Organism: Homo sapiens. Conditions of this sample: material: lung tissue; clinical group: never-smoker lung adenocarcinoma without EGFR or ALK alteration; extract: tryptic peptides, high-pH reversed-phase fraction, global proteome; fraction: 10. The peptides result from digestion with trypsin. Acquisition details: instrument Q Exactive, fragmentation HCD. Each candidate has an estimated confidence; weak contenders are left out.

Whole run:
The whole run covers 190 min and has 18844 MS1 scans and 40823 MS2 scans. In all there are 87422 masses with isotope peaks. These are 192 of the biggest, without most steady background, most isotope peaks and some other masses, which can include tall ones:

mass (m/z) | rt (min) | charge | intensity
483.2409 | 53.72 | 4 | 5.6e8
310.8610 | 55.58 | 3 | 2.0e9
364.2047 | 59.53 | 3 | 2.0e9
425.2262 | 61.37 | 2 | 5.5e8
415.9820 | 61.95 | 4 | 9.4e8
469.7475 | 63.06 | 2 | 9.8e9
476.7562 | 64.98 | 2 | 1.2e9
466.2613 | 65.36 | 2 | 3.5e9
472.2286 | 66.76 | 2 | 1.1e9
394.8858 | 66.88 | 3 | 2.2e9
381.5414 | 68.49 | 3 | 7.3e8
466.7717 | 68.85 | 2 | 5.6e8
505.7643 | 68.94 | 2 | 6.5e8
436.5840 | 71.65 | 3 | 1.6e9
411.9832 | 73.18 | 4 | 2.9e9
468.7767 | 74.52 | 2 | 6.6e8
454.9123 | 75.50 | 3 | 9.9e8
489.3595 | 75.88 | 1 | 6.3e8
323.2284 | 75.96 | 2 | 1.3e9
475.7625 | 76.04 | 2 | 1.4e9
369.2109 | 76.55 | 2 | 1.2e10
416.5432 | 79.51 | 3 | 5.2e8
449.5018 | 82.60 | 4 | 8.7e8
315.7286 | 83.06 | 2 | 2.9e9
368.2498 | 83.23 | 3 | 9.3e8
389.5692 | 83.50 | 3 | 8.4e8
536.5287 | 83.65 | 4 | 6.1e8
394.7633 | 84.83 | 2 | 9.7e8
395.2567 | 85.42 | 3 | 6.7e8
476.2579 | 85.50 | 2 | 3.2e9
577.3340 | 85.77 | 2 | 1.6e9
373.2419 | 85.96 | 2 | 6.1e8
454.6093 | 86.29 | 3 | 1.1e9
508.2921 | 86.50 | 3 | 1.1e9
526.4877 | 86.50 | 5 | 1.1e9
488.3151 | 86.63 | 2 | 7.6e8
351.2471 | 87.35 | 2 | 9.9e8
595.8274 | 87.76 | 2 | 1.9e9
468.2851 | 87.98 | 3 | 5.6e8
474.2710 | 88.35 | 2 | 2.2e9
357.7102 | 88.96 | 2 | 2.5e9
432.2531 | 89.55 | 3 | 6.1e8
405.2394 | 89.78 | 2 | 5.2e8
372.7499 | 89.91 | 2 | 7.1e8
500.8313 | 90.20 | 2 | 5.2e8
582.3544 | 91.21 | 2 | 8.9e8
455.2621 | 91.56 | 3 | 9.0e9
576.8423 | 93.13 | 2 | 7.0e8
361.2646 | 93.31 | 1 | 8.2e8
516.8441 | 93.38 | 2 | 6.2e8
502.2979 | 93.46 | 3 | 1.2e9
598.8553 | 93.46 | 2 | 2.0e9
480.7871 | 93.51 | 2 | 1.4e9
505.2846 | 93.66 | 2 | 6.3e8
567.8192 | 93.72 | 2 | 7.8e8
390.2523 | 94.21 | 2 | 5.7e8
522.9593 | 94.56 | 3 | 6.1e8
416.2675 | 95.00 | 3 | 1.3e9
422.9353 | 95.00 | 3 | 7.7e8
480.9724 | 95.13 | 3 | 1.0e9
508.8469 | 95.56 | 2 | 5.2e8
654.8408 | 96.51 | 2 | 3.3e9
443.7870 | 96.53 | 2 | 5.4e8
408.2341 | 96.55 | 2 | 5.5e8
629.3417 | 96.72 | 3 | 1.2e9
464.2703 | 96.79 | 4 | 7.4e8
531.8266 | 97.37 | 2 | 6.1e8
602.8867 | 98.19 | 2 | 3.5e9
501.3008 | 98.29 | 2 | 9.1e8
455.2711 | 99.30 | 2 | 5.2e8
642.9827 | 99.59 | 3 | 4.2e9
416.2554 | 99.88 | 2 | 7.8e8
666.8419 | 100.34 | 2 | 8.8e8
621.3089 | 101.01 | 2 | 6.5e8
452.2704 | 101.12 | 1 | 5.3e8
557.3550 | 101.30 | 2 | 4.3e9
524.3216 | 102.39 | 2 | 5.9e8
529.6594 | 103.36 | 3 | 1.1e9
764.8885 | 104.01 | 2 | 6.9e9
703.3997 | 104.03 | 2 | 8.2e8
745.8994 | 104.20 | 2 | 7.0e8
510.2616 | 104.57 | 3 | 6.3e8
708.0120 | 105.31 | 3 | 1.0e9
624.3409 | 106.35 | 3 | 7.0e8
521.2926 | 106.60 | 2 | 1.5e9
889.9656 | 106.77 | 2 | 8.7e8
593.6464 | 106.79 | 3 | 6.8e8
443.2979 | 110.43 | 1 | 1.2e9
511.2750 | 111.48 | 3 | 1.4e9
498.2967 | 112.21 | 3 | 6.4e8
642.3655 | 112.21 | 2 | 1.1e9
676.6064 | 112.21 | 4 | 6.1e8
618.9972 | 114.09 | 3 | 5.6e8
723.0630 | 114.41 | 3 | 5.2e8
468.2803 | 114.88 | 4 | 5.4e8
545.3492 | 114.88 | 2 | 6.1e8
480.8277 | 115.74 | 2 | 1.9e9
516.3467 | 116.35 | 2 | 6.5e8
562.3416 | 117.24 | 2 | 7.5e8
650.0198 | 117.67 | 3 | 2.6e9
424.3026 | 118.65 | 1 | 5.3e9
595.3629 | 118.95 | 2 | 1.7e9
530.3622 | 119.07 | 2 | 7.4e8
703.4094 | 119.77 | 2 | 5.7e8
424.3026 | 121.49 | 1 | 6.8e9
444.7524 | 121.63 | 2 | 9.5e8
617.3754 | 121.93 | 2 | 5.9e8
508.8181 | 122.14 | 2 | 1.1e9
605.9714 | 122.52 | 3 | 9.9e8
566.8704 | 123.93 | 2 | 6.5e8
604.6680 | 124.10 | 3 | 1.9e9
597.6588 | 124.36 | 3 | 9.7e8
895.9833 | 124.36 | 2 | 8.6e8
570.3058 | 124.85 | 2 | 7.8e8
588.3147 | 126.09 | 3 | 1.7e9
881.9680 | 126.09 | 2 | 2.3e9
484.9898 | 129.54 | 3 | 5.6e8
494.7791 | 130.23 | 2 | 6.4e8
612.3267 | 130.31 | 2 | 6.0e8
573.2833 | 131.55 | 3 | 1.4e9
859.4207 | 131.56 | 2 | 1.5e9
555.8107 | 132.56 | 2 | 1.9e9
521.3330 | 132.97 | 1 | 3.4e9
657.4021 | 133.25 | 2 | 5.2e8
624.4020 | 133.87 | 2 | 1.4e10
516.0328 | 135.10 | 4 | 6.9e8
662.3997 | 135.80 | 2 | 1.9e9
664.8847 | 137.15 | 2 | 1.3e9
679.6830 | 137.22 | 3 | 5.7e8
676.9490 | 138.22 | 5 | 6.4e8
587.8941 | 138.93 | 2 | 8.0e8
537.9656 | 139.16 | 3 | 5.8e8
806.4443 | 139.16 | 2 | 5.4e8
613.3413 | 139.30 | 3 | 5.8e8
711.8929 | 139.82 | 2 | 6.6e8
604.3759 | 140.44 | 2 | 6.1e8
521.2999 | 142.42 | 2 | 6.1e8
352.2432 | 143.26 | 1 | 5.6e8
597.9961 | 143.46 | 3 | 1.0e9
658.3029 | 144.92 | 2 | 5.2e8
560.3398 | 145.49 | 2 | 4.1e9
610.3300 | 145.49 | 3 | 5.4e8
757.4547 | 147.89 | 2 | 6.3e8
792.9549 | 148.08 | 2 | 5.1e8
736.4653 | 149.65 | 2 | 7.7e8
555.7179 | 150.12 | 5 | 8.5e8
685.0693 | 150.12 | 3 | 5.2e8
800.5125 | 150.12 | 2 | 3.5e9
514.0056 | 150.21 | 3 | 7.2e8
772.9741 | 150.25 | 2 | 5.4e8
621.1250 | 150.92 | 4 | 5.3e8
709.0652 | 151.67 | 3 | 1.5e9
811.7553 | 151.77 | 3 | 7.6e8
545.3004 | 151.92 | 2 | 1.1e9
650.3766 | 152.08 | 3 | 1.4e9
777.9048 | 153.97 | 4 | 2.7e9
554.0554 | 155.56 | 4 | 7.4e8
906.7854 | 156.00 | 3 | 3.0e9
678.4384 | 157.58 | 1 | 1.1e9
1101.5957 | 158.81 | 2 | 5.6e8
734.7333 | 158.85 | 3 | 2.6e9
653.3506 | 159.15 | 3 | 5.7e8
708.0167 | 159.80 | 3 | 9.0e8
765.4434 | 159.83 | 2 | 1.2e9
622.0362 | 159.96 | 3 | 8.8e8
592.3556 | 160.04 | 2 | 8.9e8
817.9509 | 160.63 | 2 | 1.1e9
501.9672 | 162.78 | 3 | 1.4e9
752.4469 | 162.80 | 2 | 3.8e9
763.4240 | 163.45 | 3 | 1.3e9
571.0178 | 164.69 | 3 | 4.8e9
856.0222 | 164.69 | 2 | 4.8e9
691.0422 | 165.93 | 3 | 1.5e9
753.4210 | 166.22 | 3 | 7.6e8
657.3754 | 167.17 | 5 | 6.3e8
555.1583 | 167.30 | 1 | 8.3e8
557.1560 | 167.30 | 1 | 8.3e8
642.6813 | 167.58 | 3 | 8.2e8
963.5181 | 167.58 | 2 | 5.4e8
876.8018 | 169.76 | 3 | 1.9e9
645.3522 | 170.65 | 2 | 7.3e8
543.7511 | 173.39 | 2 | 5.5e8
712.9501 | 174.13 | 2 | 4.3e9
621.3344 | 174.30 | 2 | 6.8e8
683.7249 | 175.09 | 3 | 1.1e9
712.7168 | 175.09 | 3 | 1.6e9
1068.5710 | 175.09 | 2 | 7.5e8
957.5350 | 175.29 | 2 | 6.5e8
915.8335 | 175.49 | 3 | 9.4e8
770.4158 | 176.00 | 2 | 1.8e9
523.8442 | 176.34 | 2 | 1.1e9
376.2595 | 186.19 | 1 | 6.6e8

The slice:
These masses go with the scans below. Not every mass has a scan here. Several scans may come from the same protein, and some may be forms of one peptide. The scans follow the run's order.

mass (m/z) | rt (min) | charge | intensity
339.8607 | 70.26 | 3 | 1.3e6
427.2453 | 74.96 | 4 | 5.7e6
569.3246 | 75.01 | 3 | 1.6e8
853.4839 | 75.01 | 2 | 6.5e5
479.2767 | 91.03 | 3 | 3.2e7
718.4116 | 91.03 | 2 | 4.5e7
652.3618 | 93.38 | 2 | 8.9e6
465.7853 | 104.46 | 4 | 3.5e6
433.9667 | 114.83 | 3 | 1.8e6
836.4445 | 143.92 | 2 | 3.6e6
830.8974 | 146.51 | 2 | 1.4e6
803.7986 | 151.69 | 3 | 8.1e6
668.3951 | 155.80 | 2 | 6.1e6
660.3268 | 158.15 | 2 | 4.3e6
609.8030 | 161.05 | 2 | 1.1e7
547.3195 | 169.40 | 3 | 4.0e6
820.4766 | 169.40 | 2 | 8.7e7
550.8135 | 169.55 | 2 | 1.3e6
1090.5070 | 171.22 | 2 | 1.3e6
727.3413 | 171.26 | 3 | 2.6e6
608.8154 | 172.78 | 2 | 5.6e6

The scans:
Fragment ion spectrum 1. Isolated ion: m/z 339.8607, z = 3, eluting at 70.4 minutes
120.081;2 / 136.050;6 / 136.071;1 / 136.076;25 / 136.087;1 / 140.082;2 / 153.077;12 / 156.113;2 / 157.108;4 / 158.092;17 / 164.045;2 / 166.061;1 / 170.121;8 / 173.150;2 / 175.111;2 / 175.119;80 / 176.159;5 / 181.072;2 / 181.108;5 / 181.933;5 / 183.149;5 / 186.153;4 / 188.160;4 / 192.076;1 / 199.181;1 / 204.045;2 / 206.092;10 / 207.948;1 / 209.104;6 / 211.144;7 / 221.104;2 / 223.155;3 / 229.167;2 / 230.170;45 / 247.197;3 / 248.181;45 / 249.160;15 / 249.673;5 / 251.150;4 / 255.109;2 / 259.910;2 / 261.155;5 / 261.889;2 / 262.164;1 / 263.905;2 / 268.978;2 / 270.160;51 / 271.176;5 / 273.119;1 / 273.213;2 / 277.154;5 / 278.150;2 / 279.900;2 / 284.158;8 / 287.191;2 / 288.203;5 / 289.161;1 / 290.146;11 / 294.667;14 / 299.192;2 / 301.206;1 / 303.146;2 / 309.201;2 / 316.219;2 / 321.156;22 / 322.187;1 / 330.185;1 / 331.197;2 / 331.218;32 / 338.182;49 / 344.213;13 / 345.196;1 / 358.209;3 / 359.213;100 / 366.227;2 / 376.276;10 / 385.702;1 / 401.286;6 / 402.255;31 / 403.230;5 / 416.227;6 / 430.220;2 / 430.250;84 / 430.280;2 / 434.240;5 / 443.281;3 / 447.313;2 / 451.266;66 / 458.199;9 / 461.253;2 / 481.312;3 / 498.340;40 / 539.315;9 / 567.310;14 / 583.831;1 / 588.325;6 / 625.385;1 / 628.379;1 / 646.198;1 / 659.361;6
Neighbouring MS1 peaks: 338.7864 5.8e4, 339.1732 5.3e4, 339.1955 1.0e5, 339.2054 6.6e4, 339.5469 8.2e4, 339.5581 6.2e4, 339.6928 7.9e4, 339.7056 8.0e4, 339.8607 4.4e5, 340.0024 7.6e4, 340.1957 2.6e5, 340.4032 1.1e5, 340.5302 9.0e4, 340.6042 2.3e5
Candidates: no confident match

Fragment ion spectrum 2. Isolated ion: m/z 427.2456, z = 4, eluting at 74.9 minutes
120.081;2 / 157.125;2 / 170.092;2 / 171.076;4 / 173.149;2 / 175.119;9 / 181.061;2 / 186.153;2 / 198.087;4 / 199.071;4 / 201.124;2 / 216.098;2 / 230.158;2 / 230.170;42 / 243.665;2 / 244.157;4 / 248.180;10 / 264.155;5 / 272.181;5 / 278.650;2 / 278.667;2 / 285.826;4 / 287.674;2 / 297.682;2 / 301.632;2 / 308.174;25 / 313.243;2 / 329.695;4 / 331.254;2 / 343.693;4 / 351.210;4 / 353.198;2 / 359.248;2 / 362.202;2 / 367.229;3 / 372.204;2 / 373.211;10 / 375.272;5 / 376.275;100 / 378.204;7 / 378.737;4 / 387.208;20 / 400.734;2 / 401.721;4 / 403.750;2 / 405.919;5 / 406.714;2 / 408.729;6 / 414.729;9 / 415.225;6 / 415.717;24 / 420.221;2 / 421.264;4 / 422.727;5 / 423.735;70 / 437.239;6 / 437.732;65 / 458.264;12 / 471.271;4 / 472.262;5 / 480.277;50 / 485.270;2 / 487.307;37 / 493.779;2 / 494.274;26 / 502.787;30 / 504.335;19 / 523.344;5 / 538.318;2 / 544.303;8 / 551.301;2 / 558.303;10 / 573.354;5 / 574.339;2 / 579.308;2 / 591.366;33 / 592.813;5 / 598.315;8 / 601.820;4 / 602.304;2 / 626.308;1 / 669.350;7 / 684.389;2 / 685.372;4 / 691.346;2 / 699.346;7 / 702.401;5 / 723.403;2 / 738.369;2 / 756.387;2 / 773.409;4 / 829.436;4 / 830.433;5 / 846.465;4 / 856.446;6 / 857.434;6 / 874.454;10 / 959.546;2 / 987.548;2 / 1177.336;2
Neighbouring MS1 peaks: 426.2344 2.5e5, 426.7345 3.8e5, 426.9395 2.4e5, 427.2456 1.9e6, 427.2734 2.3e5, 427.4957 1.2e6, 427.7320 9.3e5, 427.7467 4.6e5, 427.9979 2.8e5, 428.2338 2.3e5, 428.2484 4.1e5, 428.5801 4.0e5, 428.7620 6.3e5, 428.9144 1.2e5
Candidates:
1. [+229.1629]-NRDASTLQSQK[+229.1629], 99%
Protein: High mobility group nucleosome-binding domain-containing protein 4 (HMGN4, O00479)
Marked peaks: 376.275 is y1, 504.335 is y2, 591.366 is y3, 308.174 is b3^2, 343.693 is b4^2, 773.409 is b5, 387.208 is b5^2, 874.454 is b6, 437.732 is b6^2, 987.548 is b7, 494.274 is b7^2, 558.303 is b8^2, 601.820 is b9^2, 359.248 is y1-NH3, 487.307 is y2-NH3, 244.157 is y2-NH3^2, 573.354 is y3-H2O, 574.339 is y3-NH3, 287.674 is y3-NH3^2, 702.401 is y4-NH3, 351.210 is y4-H2O^2, 598.315 is b3-NH3, 669.350 is b4-NH3, 756.387 is b5-NH3, 378.204 is b5-H2O^2, 856.446 is b6-H2O, 857.434 is b6-NH3, 485.270 is b7-H2O^2, 592.813 is b9-H2O^2, 846.465 is a6, 959.546 is a7, 198.087 is int(QS-H2O), 216.098 is int(QS), 373.211 is int(ASTL), 230.170 is intact tag

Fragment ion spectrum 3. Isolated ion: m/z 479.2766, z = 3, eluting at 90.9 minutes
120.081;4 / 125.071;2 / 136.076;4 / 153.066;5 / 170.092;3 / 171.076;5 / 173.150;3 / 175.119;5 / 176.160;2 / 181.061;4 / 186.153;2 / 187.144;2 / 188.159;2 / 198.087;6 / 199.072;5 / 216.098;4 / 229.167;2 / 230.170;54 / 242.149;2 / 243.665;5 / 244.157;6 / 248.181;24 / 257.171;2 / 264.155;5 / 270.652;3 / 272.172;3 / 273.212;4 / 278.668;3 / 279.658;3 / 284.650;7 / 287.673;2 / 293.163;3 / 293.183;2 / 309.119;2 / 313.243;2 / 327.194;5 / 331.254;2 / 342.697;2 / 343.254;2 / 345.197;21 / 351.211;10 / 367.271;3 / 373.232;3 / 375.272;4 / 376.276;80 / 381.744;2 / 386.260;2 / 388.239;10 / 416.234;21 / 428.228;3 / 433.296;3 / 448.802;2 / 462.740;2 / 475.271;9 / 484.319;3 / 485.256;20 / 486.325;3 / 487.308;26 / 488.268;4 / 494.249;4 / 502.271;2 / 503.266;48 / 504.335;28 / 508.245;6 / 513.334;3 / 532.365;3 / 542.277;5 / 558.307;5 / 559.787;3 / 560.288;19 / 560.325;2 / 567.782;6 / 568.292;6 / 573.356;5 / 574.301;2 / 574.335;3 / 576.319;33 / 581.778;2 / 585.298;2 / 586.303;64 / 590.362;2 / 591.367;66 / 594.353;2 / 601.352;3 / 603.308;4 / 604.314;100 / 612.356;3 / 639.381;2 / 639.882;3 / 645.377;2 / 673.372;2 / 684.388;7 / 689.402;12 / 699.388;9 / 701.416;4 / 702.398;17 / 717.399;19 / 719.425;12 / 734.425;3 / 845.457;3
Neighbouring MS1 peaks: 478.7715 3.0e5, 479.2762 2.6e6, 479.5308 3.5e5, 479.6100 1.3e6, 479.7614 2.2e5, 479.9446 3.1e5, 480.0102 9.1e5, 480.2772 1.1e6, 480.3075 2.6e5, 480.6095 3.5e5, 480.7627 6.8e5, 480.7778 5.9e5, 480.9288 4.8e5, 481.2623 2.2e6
Relative to scan 2, this peptide measures about 270.15 Da lighter. The peaks in common include that scan's y1, y2 and y3. Moved by the same mass: scan 2's b5 to 503.266 (b3 here), b6 to 604.314 (b4 here), b7 to 717.399 (b5 here).
Candidates:
1. [+229.1629]-DASTLQSQK[+229.1629], 99%
Protein: High mobility group nucleosome-binding domain-containing protein 4 (HMGN4, O00479)
Marked peaks: 376.276 is y1, 504.335 is y2, 591.367 is y3, 719.425 is y4, 345.197 is b1, 416.234 is b2, 503.266 is b3, 604.314 is b4, 717.399 is b5, 845.457 is b6, 486.325 is y2-H2O, 487.308 is y2-NH3, 244.157 is y2-NH3^2, 573.356 is y3-H2O, 574.335 is y3-NH3, 287.673 is y3-NH3^2, 701.416 is y4-H2O, 702.398 is y4-NH3, 351.211 is y4-H2O^2, 485.256 is b3-H2O, 586.303 is b4-H2O, 699.388 is b5-H2O, 388.239 is a2, 475.271 is a3, 576.319 is a4, 689.402 is a5, 198.087 is int(QS-H2O), 216.098 is int(QS), 242.149 is int(LQ), 230.170 is intact tag

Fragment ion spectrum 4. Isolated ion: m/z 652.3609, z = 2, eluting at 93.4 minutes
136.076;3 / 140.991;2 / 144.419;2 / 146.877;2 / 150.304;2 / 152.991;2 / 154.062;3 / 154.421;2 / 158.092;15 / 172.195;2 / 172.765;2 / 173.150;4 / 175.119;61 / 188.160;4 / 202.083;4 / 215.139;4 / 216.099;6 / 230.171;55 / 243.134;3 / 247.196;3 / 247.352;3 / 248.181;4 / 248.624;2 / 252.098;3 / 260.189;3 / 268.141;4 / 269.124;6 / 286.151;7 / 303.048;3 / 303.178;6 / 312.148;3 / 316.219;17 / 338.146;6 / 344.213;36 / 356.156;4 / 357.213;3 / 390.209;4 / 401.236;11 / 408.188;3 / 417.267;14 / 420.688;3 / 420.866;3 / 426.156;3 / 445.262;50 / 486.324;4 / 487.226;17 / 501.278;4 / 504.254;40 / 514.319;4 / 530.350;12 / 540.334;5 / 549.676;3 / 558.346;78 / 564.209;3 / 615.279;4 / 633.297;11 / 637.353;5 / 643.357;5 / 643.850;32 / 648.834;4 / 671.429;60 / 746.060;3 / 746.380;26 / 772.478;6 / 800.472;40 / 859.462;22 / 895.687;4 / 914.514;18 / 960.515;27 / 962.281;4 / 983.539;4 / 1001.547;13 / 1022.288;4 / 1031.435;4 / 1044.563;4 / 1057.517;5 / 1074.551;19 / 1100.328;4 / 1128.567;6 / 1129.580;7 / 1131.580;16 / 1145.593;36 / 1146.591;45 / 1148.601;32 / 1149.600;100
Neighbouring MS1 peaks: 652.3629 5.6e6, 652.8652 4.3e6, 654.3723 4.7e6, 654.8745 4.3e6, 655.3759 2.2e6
Candidates:
1. [+229.1629]-NTLLENSQR, 99%
Protein: Spermatogenesis-associated protein 20 (SPATA20, Q8TB22)
Marked peaks: 175.119 is y1, 303.178 is y2, 390.209 is y3, 504.254 is y4, 633.297 is y5, 746.380 is y6, 859.462 is y7, 960.515 is y8, 344.213 is b1, 445.262 is b2, 558.346 is b3, 671.429 is b4, 800.472 is b5, 914.514 is b6, 1001.547 is b7, 158.092 is y1-NH3, 286.151 is y2-NH3, 487.226 is y4-NH3, 540.334 is b3-H2O, 983.539 is b7-H2O, 316.219 is a1, 417.267 is a2, 530.350 is a3, 772.478 is a5, 643.357 is precursor-H2O^2, 643.850 is precursor-NH3^2, 202.083 is int(NS), 215.139 is int(TL), 216.099 is int(SQ), 243.134 is int(LE), 230.171 is intact tag

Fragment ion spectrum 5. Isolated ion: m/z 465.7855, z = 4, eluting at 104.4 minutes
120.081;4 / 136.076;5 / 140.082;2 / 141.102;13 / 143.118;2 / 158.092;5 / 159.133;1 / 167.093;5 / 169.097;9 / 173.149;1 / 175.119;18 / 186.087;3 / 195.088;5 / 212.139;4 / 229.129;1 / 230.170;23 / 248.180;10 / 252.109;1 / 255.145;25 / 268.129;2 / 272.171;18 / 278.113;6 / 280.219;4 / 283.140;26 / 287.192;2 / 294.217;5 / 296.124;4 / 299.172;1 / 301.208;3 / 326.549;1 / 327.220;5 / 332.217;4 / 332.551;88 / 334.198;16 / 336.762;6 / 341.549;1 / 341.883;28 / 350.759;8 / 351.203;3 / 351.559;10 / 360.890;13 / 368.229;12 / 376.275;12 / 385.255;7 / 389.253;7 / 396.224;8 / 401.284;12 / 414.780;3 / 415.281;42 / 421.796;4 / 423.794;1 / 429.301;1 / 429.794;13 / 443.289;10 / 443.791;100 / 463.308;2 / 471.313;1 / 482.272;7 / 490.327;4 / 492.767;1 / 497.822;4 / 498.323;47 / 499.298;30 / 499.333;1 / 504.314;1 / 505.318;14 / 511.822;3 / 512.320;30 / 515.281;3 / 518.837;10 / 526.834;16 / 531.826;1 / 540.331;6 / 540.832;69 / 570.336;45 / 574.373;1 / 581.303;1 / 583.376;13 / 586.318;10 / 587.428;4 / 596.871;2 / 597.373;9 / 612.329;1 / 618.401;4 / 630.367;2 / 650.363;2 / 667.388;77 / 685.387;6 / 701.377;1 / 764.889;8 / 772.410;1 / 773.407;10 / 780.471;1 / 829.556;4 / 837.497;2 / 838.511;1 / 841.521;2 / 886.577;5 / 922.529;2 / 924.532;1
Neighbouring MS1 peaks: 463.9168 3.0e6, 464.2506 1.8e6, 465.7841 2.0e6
Candidates:
1. [+229.1629]-K[+229.1629]LEGHGLPANLPR, 99%
Protein: EH domain-containing protein 2 (EHD2, Q9NZN4)
Marked peaks: 175.119 is y1, 272.171 is y2, 385.255 is y3, 499.298 is y4, 570.336 is y5, 667.388 is y6, 334.198 is y6^2, 780.471 is y7, 837.497 is y8, 587.428 is b1, 294.217 is b1^2, 350.759 is b2^2, 829.556 is b3, 415.281 is b3^2, 886.577 is b4, 443.791 is b4^2, 512.320 is b5^2, 341.883 is b5^3, 540.832 is b6^2, 360.890 is b6^3, 597.373 is b7^2, 158.092 is y1-NH3, 255.145 is y2-NH3, 368.229 is y3-NH3, 482.272 is y4-NH3, 650.363 is y6-NH3, 531.826 is b6-H2O^2, 141.102 is int(PA-CO), 167.093 is int(GH-CO), 169.097 is int(PA), 186.087 is int(AN), 195.088 is int(GH), 252.109 is int(GHG), 283.140 is int(PAN), 299.172 is int(ANL), 396.224 is int(LPAN), 230.170 is intact tag

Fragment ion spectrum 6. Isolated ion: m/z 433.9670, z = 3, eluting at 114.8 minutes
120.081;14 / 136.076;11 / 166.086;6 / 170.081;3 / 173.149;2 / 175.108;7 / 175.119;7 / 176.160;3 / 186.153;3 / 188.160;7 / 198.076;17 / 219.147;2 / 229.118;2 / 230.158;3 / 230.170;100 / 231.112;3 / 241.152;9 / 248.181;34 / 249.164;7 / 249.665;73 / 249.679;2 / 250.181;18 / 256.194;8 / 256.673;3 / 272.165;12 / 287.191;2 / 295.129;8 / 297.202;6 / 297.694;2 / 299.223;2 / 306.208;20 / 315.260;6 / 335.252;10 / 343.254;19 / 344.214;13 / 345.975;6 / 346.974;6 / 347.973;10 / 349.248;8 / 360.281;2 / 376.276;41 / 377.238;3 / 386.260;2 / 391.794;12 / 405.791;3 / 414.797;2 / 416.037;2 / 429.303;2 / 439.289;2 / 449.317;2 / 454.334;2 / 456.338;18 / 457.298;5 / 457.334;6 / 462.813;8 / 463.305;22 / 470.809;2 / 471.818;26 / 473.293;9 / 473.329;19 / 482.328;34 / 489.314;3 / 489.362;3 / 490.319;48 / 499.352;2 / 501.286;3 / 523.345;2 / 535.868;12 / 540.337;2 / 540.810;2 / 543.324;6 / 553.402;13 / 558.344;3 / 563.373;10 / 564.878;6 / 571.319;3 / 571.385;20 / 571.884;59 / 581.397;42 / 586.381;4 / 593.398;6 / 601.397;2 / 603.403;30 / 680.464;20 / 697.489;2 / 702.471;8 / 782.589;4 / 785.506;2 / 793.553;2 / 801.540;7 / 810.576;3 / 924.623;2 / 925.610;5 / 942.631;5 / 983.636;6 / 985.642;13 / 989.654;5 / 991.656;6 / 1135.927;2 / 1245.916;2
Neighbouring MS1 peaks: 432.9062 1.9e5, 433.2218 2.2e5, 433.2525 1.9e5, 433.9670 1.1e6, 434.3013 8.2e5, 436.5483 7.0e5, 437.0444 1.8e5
Candidates:
1. [+229.1629]-IRVVLNK[+229.1629], 99%
Protein: EH domain-containing protein 2 (EHD2, Q9NZN4) (or a close relative)
Marked peaks: 376.276 is y1, 490.319 is y2, 603.403 is y3, 702.471 is y4, 801.540 is y5, 343.254 is b1, 499.352 is b2, 250.181 is b2^2, 697.489 is b4, 349.248 is b4^2, 810.576 is b5, 405.791 is b5^2, 924.623 is b6, 462.813 is b6^2, 473.293 is y2-NH3, 586.381 is y3-NH3, 470.809 is y6-NH3^2, 482.328 is b2-NH3, 581.397 is b3-NH3, 680.464 is b4-NH3, 793.553 is b5-NH3, 315.260 is a1, 230.170 is intact tag

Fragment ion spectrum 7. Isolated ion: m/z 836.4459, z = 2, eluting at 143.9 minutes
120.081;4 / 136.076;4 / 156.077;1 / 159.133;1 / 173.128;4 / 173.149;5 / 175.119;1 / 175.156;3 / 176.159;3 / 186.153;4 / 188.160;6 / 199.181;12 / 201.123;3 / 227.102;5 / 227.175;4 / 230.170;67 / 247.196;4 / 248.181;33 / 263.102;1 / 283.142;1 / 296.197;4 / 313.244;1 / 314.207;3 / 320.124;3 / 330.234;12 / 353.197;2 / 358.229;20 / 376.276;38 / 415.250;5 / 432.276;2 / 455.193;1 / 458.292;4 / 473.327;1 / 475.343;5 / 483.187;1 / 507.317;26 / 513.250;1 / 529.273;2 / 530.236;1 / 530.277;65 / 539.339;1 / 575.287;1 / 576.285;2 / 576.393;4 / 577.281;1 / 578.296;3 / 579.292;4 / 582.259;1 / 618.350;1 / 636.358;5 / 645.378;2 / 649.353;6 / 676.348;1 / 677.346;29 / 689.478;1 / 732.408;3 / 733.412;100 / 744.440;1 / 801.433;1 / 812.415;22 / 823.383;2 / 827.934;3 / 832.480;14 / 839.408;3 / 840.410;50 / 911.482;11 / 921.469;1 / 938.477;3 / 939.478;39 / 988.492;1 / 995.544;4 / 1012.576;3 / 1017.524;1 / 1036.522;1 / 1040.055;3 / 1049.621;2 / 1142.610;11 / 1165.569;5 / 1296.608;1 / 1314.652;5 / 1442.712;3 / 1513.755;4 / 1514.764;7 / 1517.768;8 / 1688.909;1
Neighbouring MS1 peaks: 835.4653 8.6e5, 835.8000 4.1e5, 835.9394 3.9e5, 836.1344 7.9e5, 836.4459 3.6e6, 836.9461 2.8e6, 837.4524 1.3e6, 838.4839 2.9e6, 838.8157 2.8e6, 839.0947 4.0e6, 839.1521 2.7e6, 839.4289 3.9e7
Candidates:
1. [+229.1629]-QGDFYVPEMK[+229.1629], 99%
Protein: Testis-expressed protein 264 (TEX264, Q9Y6I9)
Marked peaks: 376.276 is y1, 507.317 is y2, 636.358 is y3, 733.412 is y4, 832.480 is y5, 995.544 is y6, 1142.610 is y7, 1314.652 is y9, 358.229 is b1, 415.250 is b2, 530.277 is b3, 677.346 is b4, 840.410 is b5, 939.478 is b6, 1036.522 is b7, 1165.569 is b8, 1296.608 is b9, 618.350 is y3-H2O, 513.250 is b3-NH3, 823.383 is b5-NH3, 921.469 is b6-H2O, 330.234 is a1, 649.353 is a4, 812.415 is a5, 911.482 is a6, 827.934 is precursor-NH3^2, 227.102 is int(PE), 263.102 is int(DF), 320.124 is int(GDF), 483.187 is int(GDFY), 120.081 is imm. F, 136.076 is imm. Y, 230.170 is intact tag

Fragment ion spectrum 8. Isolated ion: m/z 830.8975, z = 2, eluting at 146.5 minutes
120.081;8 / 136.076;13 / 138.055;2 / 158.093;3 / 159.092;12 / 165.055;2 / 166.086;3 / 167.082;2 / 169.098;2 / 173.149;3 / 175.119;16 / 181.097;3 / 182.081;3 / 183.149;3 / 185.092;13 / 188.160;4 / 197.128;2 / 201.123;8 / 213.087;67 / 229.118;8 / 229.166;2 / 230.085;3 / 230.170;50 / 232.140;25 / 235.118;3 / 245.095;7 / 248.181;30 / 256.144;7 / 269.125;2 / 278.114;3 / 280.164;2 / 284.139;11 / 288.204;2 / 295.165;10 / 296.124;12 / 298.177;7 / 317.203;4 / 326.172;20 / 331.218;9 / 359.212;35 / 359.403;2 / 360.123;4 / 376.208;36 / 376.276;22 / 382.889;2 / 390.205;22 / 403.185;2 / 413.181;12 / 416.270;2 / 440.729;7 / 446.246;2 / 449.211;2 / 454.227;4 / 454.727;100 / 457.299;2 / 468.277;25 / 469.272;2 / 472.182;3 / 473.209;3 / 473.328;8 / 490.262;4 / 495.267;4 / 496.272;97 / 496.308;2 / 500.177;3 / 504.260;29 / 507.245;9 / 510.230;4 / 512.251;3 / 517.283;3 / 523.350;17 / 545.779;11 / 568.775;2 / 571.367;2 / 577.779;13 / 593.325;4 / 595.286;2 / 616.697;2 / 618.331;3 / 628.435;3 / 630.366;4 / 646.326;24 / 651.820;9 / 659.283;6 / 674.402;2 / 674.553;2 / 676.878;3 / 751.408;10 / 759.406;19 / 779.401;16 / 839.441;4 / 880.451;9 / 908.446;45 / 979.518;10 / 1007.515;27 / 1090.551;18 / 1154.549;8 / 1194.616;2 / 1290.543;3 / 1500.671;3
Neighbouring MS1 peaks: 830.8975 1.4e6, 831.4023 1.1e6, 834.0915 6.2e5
Candidates:
1. [+229.1629]-EHPWEVM[+15.9949]PDLY, 99%
Protein: Small ribosomal subunit protein uS2 (RPSA, P08865) (or a close relative)
Marked peaks: 182.081 is y1, 295.165 is y2, 507.245 is y4, 359.212 is b1, 496.272 is b2, 593.325 is b3, 779.401 is b4, 908.446 is b5, 454.727 is b5^2, 1007.515 is b6, 504.260 is b6^2, 1154.549 is b7, 577.779 is b7^2, 1090.551 is b7-CH4SO, 568.775 is b7-H2O^2, 331.218 is a1, 468.277 is a2, 751.408 is a4, 880.451 is a5, 979.518 is a6, 185.092 is int(PD-CO), 201.123 is int(EV-CO), 213.087 is int(PD), 229.118 is int(EV), 235.118 is int(HP), 245.095 is int(M[+15.9949]P), 256.144 is int(PW-CO), 284.139 is int(PW), 326.172 is int(PDL), 360.123 is int(M[+15.9949]PD), 413.181 is int(PWE), 473.209 is int(EVM[+15.9949]P), 512.251 is int(PWEV), 659.283 is int(PWEVM[+15.9949]), 136.076 is imm. Y, 159.092 is imm. W, 230.170 is intact tag

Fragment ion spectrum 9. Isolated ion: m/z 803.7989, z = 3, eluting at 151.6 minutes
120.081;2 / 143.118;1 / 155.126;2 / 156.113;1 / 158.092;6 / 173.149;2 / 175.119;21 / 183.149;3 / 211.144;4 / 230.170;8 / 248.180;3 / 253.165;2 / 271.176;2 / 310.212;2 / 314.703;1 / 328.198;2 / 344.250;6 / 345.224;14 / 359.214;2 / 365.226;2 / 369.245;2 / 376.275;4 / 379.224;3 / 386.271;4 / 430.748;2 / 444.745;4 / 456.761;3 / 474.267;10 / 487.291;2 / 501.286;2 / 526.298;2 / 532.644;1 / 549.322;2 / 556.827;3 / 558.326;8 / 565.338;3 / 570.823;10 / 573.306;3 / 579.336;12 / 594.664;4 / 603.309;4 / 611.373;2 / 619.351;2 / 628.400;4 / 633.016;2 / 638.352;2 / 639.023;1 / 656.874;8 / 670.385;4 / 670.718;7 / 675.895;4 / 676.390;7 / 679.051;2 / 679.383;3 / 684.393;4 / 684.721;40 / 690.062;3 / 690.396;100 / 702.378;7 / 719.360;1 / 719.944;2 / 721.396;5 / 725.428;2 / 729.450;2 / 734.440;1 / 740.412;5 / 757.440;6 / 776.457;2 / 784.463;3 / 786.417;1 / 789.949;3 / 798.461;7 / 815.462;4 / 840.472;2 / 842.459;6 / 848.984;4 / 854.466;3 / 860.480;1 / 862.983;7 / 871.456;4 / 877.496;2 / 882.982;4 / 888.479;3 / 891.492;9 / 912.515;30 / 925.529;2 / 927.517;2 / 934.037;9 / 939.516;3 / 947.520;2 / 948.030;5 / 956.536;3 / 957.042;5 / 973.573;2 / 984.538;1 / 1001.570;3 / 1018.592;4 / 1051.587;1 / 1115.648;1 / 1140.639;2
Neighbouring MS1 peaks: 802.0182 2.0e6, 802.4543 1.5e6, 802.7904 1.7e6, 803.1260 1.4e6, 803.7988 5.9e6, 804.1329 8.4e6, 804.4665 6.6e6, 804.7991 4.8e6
Candidates: not identified

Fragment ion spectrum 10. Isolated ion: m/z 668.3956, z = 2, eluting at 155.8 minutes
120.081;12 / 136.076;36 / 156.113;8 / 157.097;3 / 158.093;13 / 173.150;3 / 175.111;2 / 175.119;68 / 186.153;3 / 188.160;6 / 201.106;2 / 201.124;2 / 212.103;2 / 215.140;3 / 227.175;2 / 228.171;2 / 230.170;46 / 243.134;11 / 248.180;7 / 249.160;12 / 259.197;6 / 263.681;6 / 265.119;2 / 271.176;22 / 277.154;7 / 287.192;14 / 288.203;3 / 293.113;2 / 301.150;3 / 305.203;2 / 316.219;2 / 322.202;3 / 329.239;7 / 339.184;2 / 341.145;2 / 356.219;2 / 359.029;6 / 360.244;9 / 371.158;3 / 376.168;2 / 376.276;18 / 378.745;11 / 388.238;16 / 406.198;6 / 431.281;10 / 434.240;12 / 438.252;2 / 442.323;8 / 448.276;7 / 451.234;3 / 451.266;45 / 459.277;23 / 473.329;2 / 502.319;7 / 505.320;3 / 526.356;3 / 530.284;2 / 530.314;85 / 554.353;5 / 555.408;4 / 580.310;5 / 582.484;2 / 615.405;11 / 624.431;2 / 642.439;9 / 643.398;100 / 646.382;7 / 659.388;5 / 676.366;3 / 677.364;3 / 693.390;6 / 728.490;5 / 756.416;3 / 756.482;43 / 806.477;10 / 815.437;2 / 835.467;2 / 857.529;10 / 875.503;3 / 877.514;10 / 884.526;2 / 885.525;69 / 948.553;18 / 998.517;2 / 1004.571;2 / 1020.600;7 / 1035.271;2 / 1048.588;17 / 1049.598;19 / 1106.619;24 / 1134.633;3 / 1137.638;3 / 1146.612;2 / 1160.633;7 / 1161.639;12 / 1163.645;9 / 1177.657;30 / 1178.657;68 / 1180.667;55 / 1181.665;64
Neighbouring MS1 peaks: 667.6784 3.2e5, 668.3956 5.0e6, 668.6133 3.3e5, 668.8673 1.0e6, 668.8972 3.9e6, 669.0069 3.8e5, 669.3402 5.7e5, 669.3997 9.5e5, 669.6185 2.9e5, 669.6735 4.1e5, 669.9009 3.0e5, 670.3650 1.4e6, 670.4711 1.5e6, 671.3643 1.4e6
Candidates:
1. [+229.1629]-GTAAILEYLR, 99%
Protein: Leucine-rich repeat-containing protein 40 (LRRC40, Q9H9A6)
Marked peaks: 175.119 is y1, 288.203 is y2, 451.266 is y3, 580.310 is y4, 693.390 is y5, 806.477 is y6, 877.514 is y7, 948.553 is y8, 1049.598 is y9, 287.192 is b1, 388.238 is b2, 459.277 is b3, 530.314 is b4, 643.398 is b5, 756.482 is b6, 885.525 is b7, 1048.588 is b8, 158.093 is y1-NH3, 271.176 is y2-NH3, 434.240 is y3-NH3, 676.366 is y5-NH3, 259.197 is a1, 360.244 is a2, 431.281 is a3, 502.319 is a4, 615.405 is a5, 728.490 is a6, 857.529 is a7, 1020.600 is a8, 659.388 is precursor-H2O^2, 215.140 is int(LE-CO), 227.175 is int(IL), 243.134 is int(LE), 249.160 is int(YL-CO), 265.119 is int(EY-CO), 277.154 is int(YL), 293.113 is int(EY), 356.219 is int(ILE), 406.198 is int(LEY), 136.076 is imm. Y, 230.170 is intact tag

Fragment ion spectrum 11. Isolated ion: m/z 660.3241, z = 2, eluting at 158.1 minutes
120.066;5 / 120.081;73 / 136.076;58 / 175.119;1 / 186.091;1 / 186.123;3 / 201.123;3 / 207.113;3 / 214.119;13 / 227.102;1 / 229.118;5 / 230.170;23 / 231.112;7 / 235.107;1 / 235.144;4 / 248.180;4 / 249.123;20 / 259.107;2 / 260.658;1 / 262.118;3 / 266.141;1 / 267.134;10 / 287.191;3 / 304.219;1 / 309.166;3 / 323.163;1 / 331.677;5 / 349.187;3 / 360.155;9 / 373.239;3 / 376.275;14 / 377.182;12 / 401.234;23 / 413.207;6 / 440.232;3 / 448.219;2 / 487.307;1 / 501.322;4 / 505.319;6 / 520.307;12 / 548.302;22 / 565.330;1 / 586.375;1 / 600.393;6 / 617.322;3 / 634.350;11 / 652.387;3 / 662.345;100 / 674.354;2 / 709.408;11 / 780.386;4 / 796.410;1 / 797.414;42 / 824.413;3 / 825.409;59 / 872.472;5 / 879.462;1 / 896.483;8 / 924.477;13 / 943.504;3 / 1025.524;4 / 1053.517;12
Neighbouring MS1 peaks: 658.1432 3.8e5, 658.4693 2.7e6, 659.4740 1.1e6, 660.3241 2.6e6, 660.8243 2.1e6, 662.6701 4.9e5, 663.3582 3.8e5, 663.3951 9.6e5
Candidates:
1. [+229.1629]-GNFNYVEFT, 99%
Protein: Myosin regulatory light polypeptide 9 (MYL9, P24844)
Marked peaks: 120.066 is y1, 267.134 is y2, 287.191 is b1, 401.234 is b2, 548.302 is b3, 662.345 is b4, 825.409 is b5, 924.477 is b6, 1053.517 is b7, 249.123 is y2-H2O, 373.239 is a2, 520.307 is a3, 634.350 is a4, 797.414 is a5, 896.483 is a6, 1025.524 is a7, 201.123 is int(VE-CO), 229.118 is int(VE), 262.118 is int(NF), 377.182 is int(NYV), 120.081 is imm. F, 136.076 is imm. Y, 230.170 is intact tag

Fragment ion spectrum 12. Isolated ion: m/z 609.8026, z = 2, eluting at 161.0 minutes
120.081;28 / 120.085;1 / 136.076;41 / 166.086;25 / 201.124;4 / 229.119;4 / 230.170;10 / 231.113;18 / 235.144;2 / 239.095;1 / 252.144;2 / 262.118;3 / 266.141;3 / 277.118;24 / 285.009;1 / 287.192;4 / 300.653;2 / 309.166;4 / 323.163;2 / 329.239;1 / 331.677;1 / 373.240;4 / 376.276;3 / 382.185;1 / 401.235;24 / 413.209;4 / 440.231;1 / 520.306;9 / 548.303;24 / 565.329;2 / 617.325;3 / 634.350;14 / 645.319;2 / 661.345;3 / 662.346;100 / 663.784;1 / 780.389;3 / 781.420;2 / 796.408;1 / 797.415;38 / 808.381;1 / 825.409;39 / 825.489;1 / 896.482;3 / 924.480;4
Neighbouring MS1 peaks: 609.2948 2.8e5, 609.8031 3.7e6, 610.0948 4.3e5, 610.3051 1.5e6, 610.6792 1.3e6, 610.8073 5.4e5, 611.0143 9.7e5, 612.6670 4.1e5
Compared with scan 11, the neutral mass is about 101.04 Da lighter. Recurring here: that scan's b1, b2, b3, b4, b5 and b6. Moved by the same mass: that scan's y2 to 166.086 (y1 here).
Candidates:
1. [+229.1629]-GNFNYVEF, 99%
Protein: Myosin regulatory light polypeptide 9 (MYL9, P24844)
Marked peaks: 166.086 is y1, 287.192 is b1, 401.235 is b2, 548.303 is b3, 662.346 is b4, 825.409 is b5, 924.480 is b6, 277.118 is y2-H2O, 645.319 is b4-NH3, 808.381 is b5-NH3, 373.240 is a2, 520.306 is a3, 634.350 is a4, 797.415 is a5, 896.482 is a6, 201.124 is int(VE-CO), 229.119 is int(VE), 262.118 is int(NF), 120.081 is imm. F, 136.076 is imm. Y, 230.170 is intact tag

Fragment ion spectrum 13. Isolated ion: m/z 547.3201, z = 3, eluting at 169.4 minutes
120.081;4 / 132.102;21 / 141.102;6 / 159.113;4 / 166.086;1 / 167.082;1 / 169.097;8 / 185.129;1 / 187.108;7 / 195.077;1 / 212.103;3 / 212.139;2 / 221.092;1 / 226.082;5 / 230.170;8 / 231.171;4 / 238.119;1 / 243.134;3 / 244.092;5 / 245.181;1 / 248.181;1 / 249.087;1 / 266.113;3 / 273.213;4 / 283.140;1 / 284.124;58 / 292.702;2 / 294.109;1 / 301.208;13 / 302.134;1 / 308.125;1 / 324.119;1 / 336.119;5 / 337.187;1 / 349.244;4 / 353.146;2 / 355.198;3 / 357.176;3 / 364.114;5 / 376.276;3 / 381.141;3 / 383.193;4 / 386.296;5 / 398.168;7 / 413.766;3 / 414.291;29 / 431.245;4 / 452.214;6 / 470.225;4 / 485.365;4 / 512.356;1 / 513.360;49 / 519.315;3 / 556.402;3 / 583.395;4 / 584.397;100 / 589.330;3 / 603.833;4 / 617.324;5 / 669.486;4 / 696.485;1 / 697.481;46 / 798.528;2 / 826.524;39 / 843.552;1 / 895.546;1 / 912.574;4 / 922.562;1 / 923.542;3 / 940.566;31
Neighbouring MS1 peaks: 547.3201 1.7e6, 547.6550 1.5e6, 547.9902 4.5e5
Candidates:
1. [+229.1629]-AIVAIENPADVSVI, 99%
Protein: Small ribosomal subunit protein uS2 (RPSA, P08865) (or a close relative)
Marked peaks: 132.102 is y1, 231.171 is y2, 301.208 is b1, 414.291 is b2, 513.360 is b3, 584.397 is b4, 697.481 is b5, 826.524 is b6, 940.566 is b7, 922.562 is b7-H2O, 923.542 is b7-NH3, 273.213 is a1, 386.296 is a2, 485.365 is a3, 556.402 is a4, 669.486 is a5, 798.528 is a6, 912.574 is a7, 141.102 is int(PA-CO), 159.113 is int(VS-CO), 169.097 is int(PA), 185.129 is int(AI), 187.108 is int(VS), 212.103 is int(NP), 226.082 is int(EN-H2O), 243.134 is int(IE), 244.092 is int(EN), 283.140 is int(NPA), 284.124 is int(PAD), 302.134 is int(DVS), 357.176 is int(IEN), 383.193 is int(PADV), 398.168 is int(NPAD), 470.225 is int(PADVS), 230.170 is intact tag

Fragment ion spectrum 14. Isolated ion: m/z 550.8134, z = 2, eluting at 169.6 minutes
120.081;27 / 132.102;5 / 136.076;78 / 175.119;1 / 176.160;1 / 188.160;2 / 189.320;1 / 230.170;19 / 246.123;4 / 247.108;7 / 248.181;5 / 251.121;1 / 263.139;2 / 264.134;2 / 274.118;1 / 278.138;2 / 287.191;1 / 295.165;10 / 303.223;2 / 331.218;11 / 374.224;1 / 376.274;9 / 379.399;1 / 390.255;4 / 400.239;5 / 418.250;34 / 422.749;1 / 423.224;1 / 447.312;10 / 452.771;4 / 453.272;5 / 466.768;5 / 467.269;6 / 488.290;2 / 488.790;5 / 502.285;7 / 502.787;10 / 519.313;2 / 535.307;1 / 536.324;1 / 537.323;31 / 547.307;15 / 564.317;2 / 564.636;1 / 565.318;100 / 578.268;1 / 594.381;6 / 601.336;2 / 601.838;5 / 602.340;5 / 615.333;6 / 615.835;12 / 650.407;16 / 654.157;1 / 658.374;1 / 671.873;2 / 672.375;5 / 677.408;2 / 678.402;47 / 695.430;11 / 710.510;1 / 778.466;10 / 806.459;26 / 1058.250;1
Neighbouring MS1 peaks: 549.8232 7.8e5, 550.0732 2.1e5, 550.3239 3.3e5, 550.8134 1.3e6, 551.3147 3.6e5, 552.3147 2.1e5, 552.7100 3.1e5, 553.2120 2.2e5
Candidates:
1. [+229.1629]-TSFIQYL, 80%
2. [+229.1629]-TSFLQYI, 20%
Protein: EH domain-containing protein 2 (EHD2, Q9NZN4) (or a close relative)
Marked peaks (first sequence): 132.102 is y1, 295.165 is y2, 423.224 is y3, 331.218 is b1, 418.250 is b2, 565.318 is b3, 678.402 is b4, 806.459 is b5, 400.239 is b2-H2O, 547.307 is b3-H2O, 303.223 is a1, 390.255 is a2, 537.323 is a3, 650.407 is a4, 778.466 is a5, 120.081 is imm. F, 136.076 is imm. Y, 230.170 is intact tag

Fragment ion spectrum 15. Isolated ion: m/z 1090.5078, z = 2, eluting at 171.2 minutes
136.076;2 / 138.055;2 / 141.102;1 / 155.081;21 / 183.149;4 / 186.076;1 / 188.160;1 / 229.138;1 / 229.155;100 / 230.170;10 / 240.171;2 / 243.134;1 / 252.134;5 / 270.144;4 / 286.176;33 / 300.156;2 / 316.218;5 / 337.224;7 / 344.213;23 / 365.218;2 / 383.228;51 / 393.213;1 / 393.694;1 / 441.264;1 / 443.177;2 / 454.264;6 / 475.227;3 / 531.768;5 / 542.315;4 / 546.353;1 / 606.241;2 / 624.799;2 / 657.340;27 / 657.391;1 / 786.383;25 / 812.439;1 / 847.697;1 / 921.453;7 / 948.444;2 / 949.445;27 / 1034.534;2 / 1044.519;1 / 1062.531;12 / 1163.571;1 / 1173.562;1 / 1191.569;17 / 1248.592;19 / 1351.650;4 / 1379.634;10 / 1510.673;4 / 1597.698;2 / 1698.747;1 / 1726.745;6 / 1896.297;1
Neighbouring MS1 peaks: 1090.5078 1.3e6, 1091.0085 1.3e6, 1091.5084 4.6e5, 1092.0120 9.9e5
Candidates:
1. [+229.1629]-NPTDEYLEGMMSEAPGPI, 99%
Protein: Myosin regulatory light polypeptide 9 (MYL9, P24844)
Marked peaks: 229.155 is y2, 286.176 is y3, 383.228 is y4, 454.264 is y5, 344.213 is b1, 441.264 is b2, 542.315 is b3, 657.340 is b4, 786.383 is b5, 949.445 is b6, 1062.531 is b7, 1191.569 is b8, 1248.592 is b9, 1379.634 is b10, 1510.673 is b11, 1597.698 is b12, 1726.745 is b13, 365.218 is y4-H2O, 1044.519 is b7-H2O, 1173.562 is b8-H2O, 316.218 is a1, 921.453 is a6, 1034.534 is a7, 1163.571 is a8, 1698.747 is a13, 155.081 is int(PG), 243.134 is int(LE), 252.134 is int(PGP), 300.156 is int(LEG), 443.177 is int(PTDE), 606.241 is int(PTDEY), 136.076 is imm. Y, 230.170 is intact tag

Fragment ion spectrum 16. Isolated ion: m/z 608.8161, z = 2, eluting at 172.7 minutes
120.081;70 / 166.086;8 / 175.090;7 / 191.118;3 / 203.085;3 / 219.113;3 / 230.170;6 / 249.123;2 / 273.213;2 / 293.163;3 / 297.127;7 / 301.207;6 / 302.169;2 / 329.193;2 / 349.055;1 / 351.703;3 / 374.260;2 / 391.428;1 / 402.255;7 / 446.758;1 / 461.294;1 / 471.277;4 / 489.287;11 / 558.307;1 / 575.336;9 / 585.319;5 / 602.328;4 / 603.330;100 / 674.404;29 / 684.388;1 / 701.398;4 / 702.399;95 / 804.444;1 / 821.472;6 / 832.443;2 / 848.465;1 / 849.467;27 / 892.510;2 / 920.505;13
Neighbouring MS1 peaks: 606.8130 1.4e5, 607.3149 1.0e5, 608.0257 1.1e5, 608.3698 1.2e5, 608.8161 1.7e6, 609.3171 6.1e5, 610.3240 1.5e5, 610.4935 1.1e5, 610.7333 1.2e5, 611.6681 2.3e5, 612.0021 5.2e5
Candidates:
1. [+229.1629]-ATSNVFAMF, 99%
Protein: Myosin regulatory light polypeptide 9 (MYL9, P24844) (or a close relative)
Marked peaks: 166.086 is y1, 297.127 is y2, 301.207 is b1, 402.255 is b2, 489.287 is b3, 603.330 is b4, 702.399 is b5, 849.467 is b6, 920.505 is b7, 471.277 is b3-H2O, 585.319 is b4-H2O, 684.388 is b5-H2O, 832.443 is b6-NH3, 273.213 is a1, 374.260 is a2, 461.294 is a3, 575.336 is a4, 674.404 is a5, 821.472 is a6, 892.510 is a7, 175.090 is int(AM-CO), 191.118 is int(FA-CO), 203.085 is int(AM), 219.113 is int(FA), 120.081 is imm. F, 230.170 is intact tag

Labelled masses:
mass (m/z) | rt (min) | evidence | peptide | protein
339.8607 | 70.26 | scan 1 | no label | -
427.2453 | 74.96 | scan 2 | [+229.1629]-NRDASTLQSQK[+229.1629] | HMGN4
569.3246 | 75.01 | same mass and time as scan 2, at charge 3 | [+229.1629]-NRDASTLQSQK[+229.1629] | HMGN4
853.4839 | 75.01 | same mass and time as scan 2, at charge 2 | [+229.1629]-NRDASTLQSQK[+229.1629] | HMGN4
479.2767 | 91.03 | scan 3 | [+229.1629]-DASTLQSQK[+229.1629] | HMGN4
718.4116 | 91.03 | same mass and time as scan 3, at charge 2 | [+229.1629]-DASTLQSQK[+229.1629] | HMGN4
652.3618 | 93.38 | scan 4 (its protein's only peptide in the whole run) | [+229.1629]-NTLLENSQR | SPATA20 (rests on one peptide)
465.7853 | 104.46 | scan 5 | [+229.1629]-K[+229.1629]LEGHGLPANLPR | EHD2
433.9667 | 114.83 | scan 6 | [+229.1629]-IRVVLNK[+229.1629] | EHD2 (or a close relative)
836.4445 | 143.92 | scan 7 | [+229.1629]-QGDFYVPEMK[+229.1629] | TEX264
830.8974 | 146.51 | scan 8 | [+229.1629]-EHPWEVM[+15.9949]PDLY | RPSA (or a close relative)
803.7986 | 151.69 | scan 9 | no label | -
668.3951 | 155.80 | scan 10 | [+229.1629]-GTAAILEYLR | LRRC40
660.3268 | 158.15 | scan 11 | [+229.1629]-GNFNYVEFT | MYL9
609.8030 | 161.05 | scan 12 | [+229.1629]-GNFNYVEF | MYL9
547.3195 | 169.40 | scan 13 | [+229.1629]-AIVAIENPADVSVI | RPSA (or a close relative)
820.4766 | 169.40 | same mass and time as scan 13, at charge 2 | [+229.1629]-AIVAIENPADVSVI | RPSA (or a close relative)
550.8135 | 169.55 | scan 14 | [+229.1629]-TSFIQYL (I or L uncertain) | EHD2 (or a close relative)
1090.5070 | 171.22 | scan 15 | [+229.1629]-NPTDEYLEGMMSEAPGPI | MYL9
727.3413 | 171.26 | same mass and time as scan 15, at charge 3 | [+229.1629]-NPTDEYLEGMMSEAPGPI | MYL9
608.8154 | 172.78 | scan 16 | [+229.1629]-ATSNVFAMF | MYL9 (or a close relative)

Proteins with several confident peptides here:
- Scans 2 and 3: 2 peptides of High mobility group nucleosome-binding domain-containing protein 4 (HMGN4, O00479). These scans cover residues 72-82 of its 90 residues.
- Scans 5, 6 and 14: 3 peptides of EH domain-containing protein 2 (EHD2, Q9NZN4). These scans cover residues 72-78, 214-220 and 516-528 of its 543 residues. 2 of the peptides could also come from a close relative.
- Scans 8 and 13: 2 peptides of Small ribosomal subunit protein uS2 (RPSA, P08865). These scans cover residues 64-77 and 192-202 of its 295 residues. Each could also come from a close relative.
- Scans 11, 12, 15 and 16: 4 peptides of Myosin regulatory light polypeptide 9 (MYL9, P24844). These scans cover residues 18-26, 64-81 and 152-160 of its 172 residues. 1 of the peptides could also come from a close relative.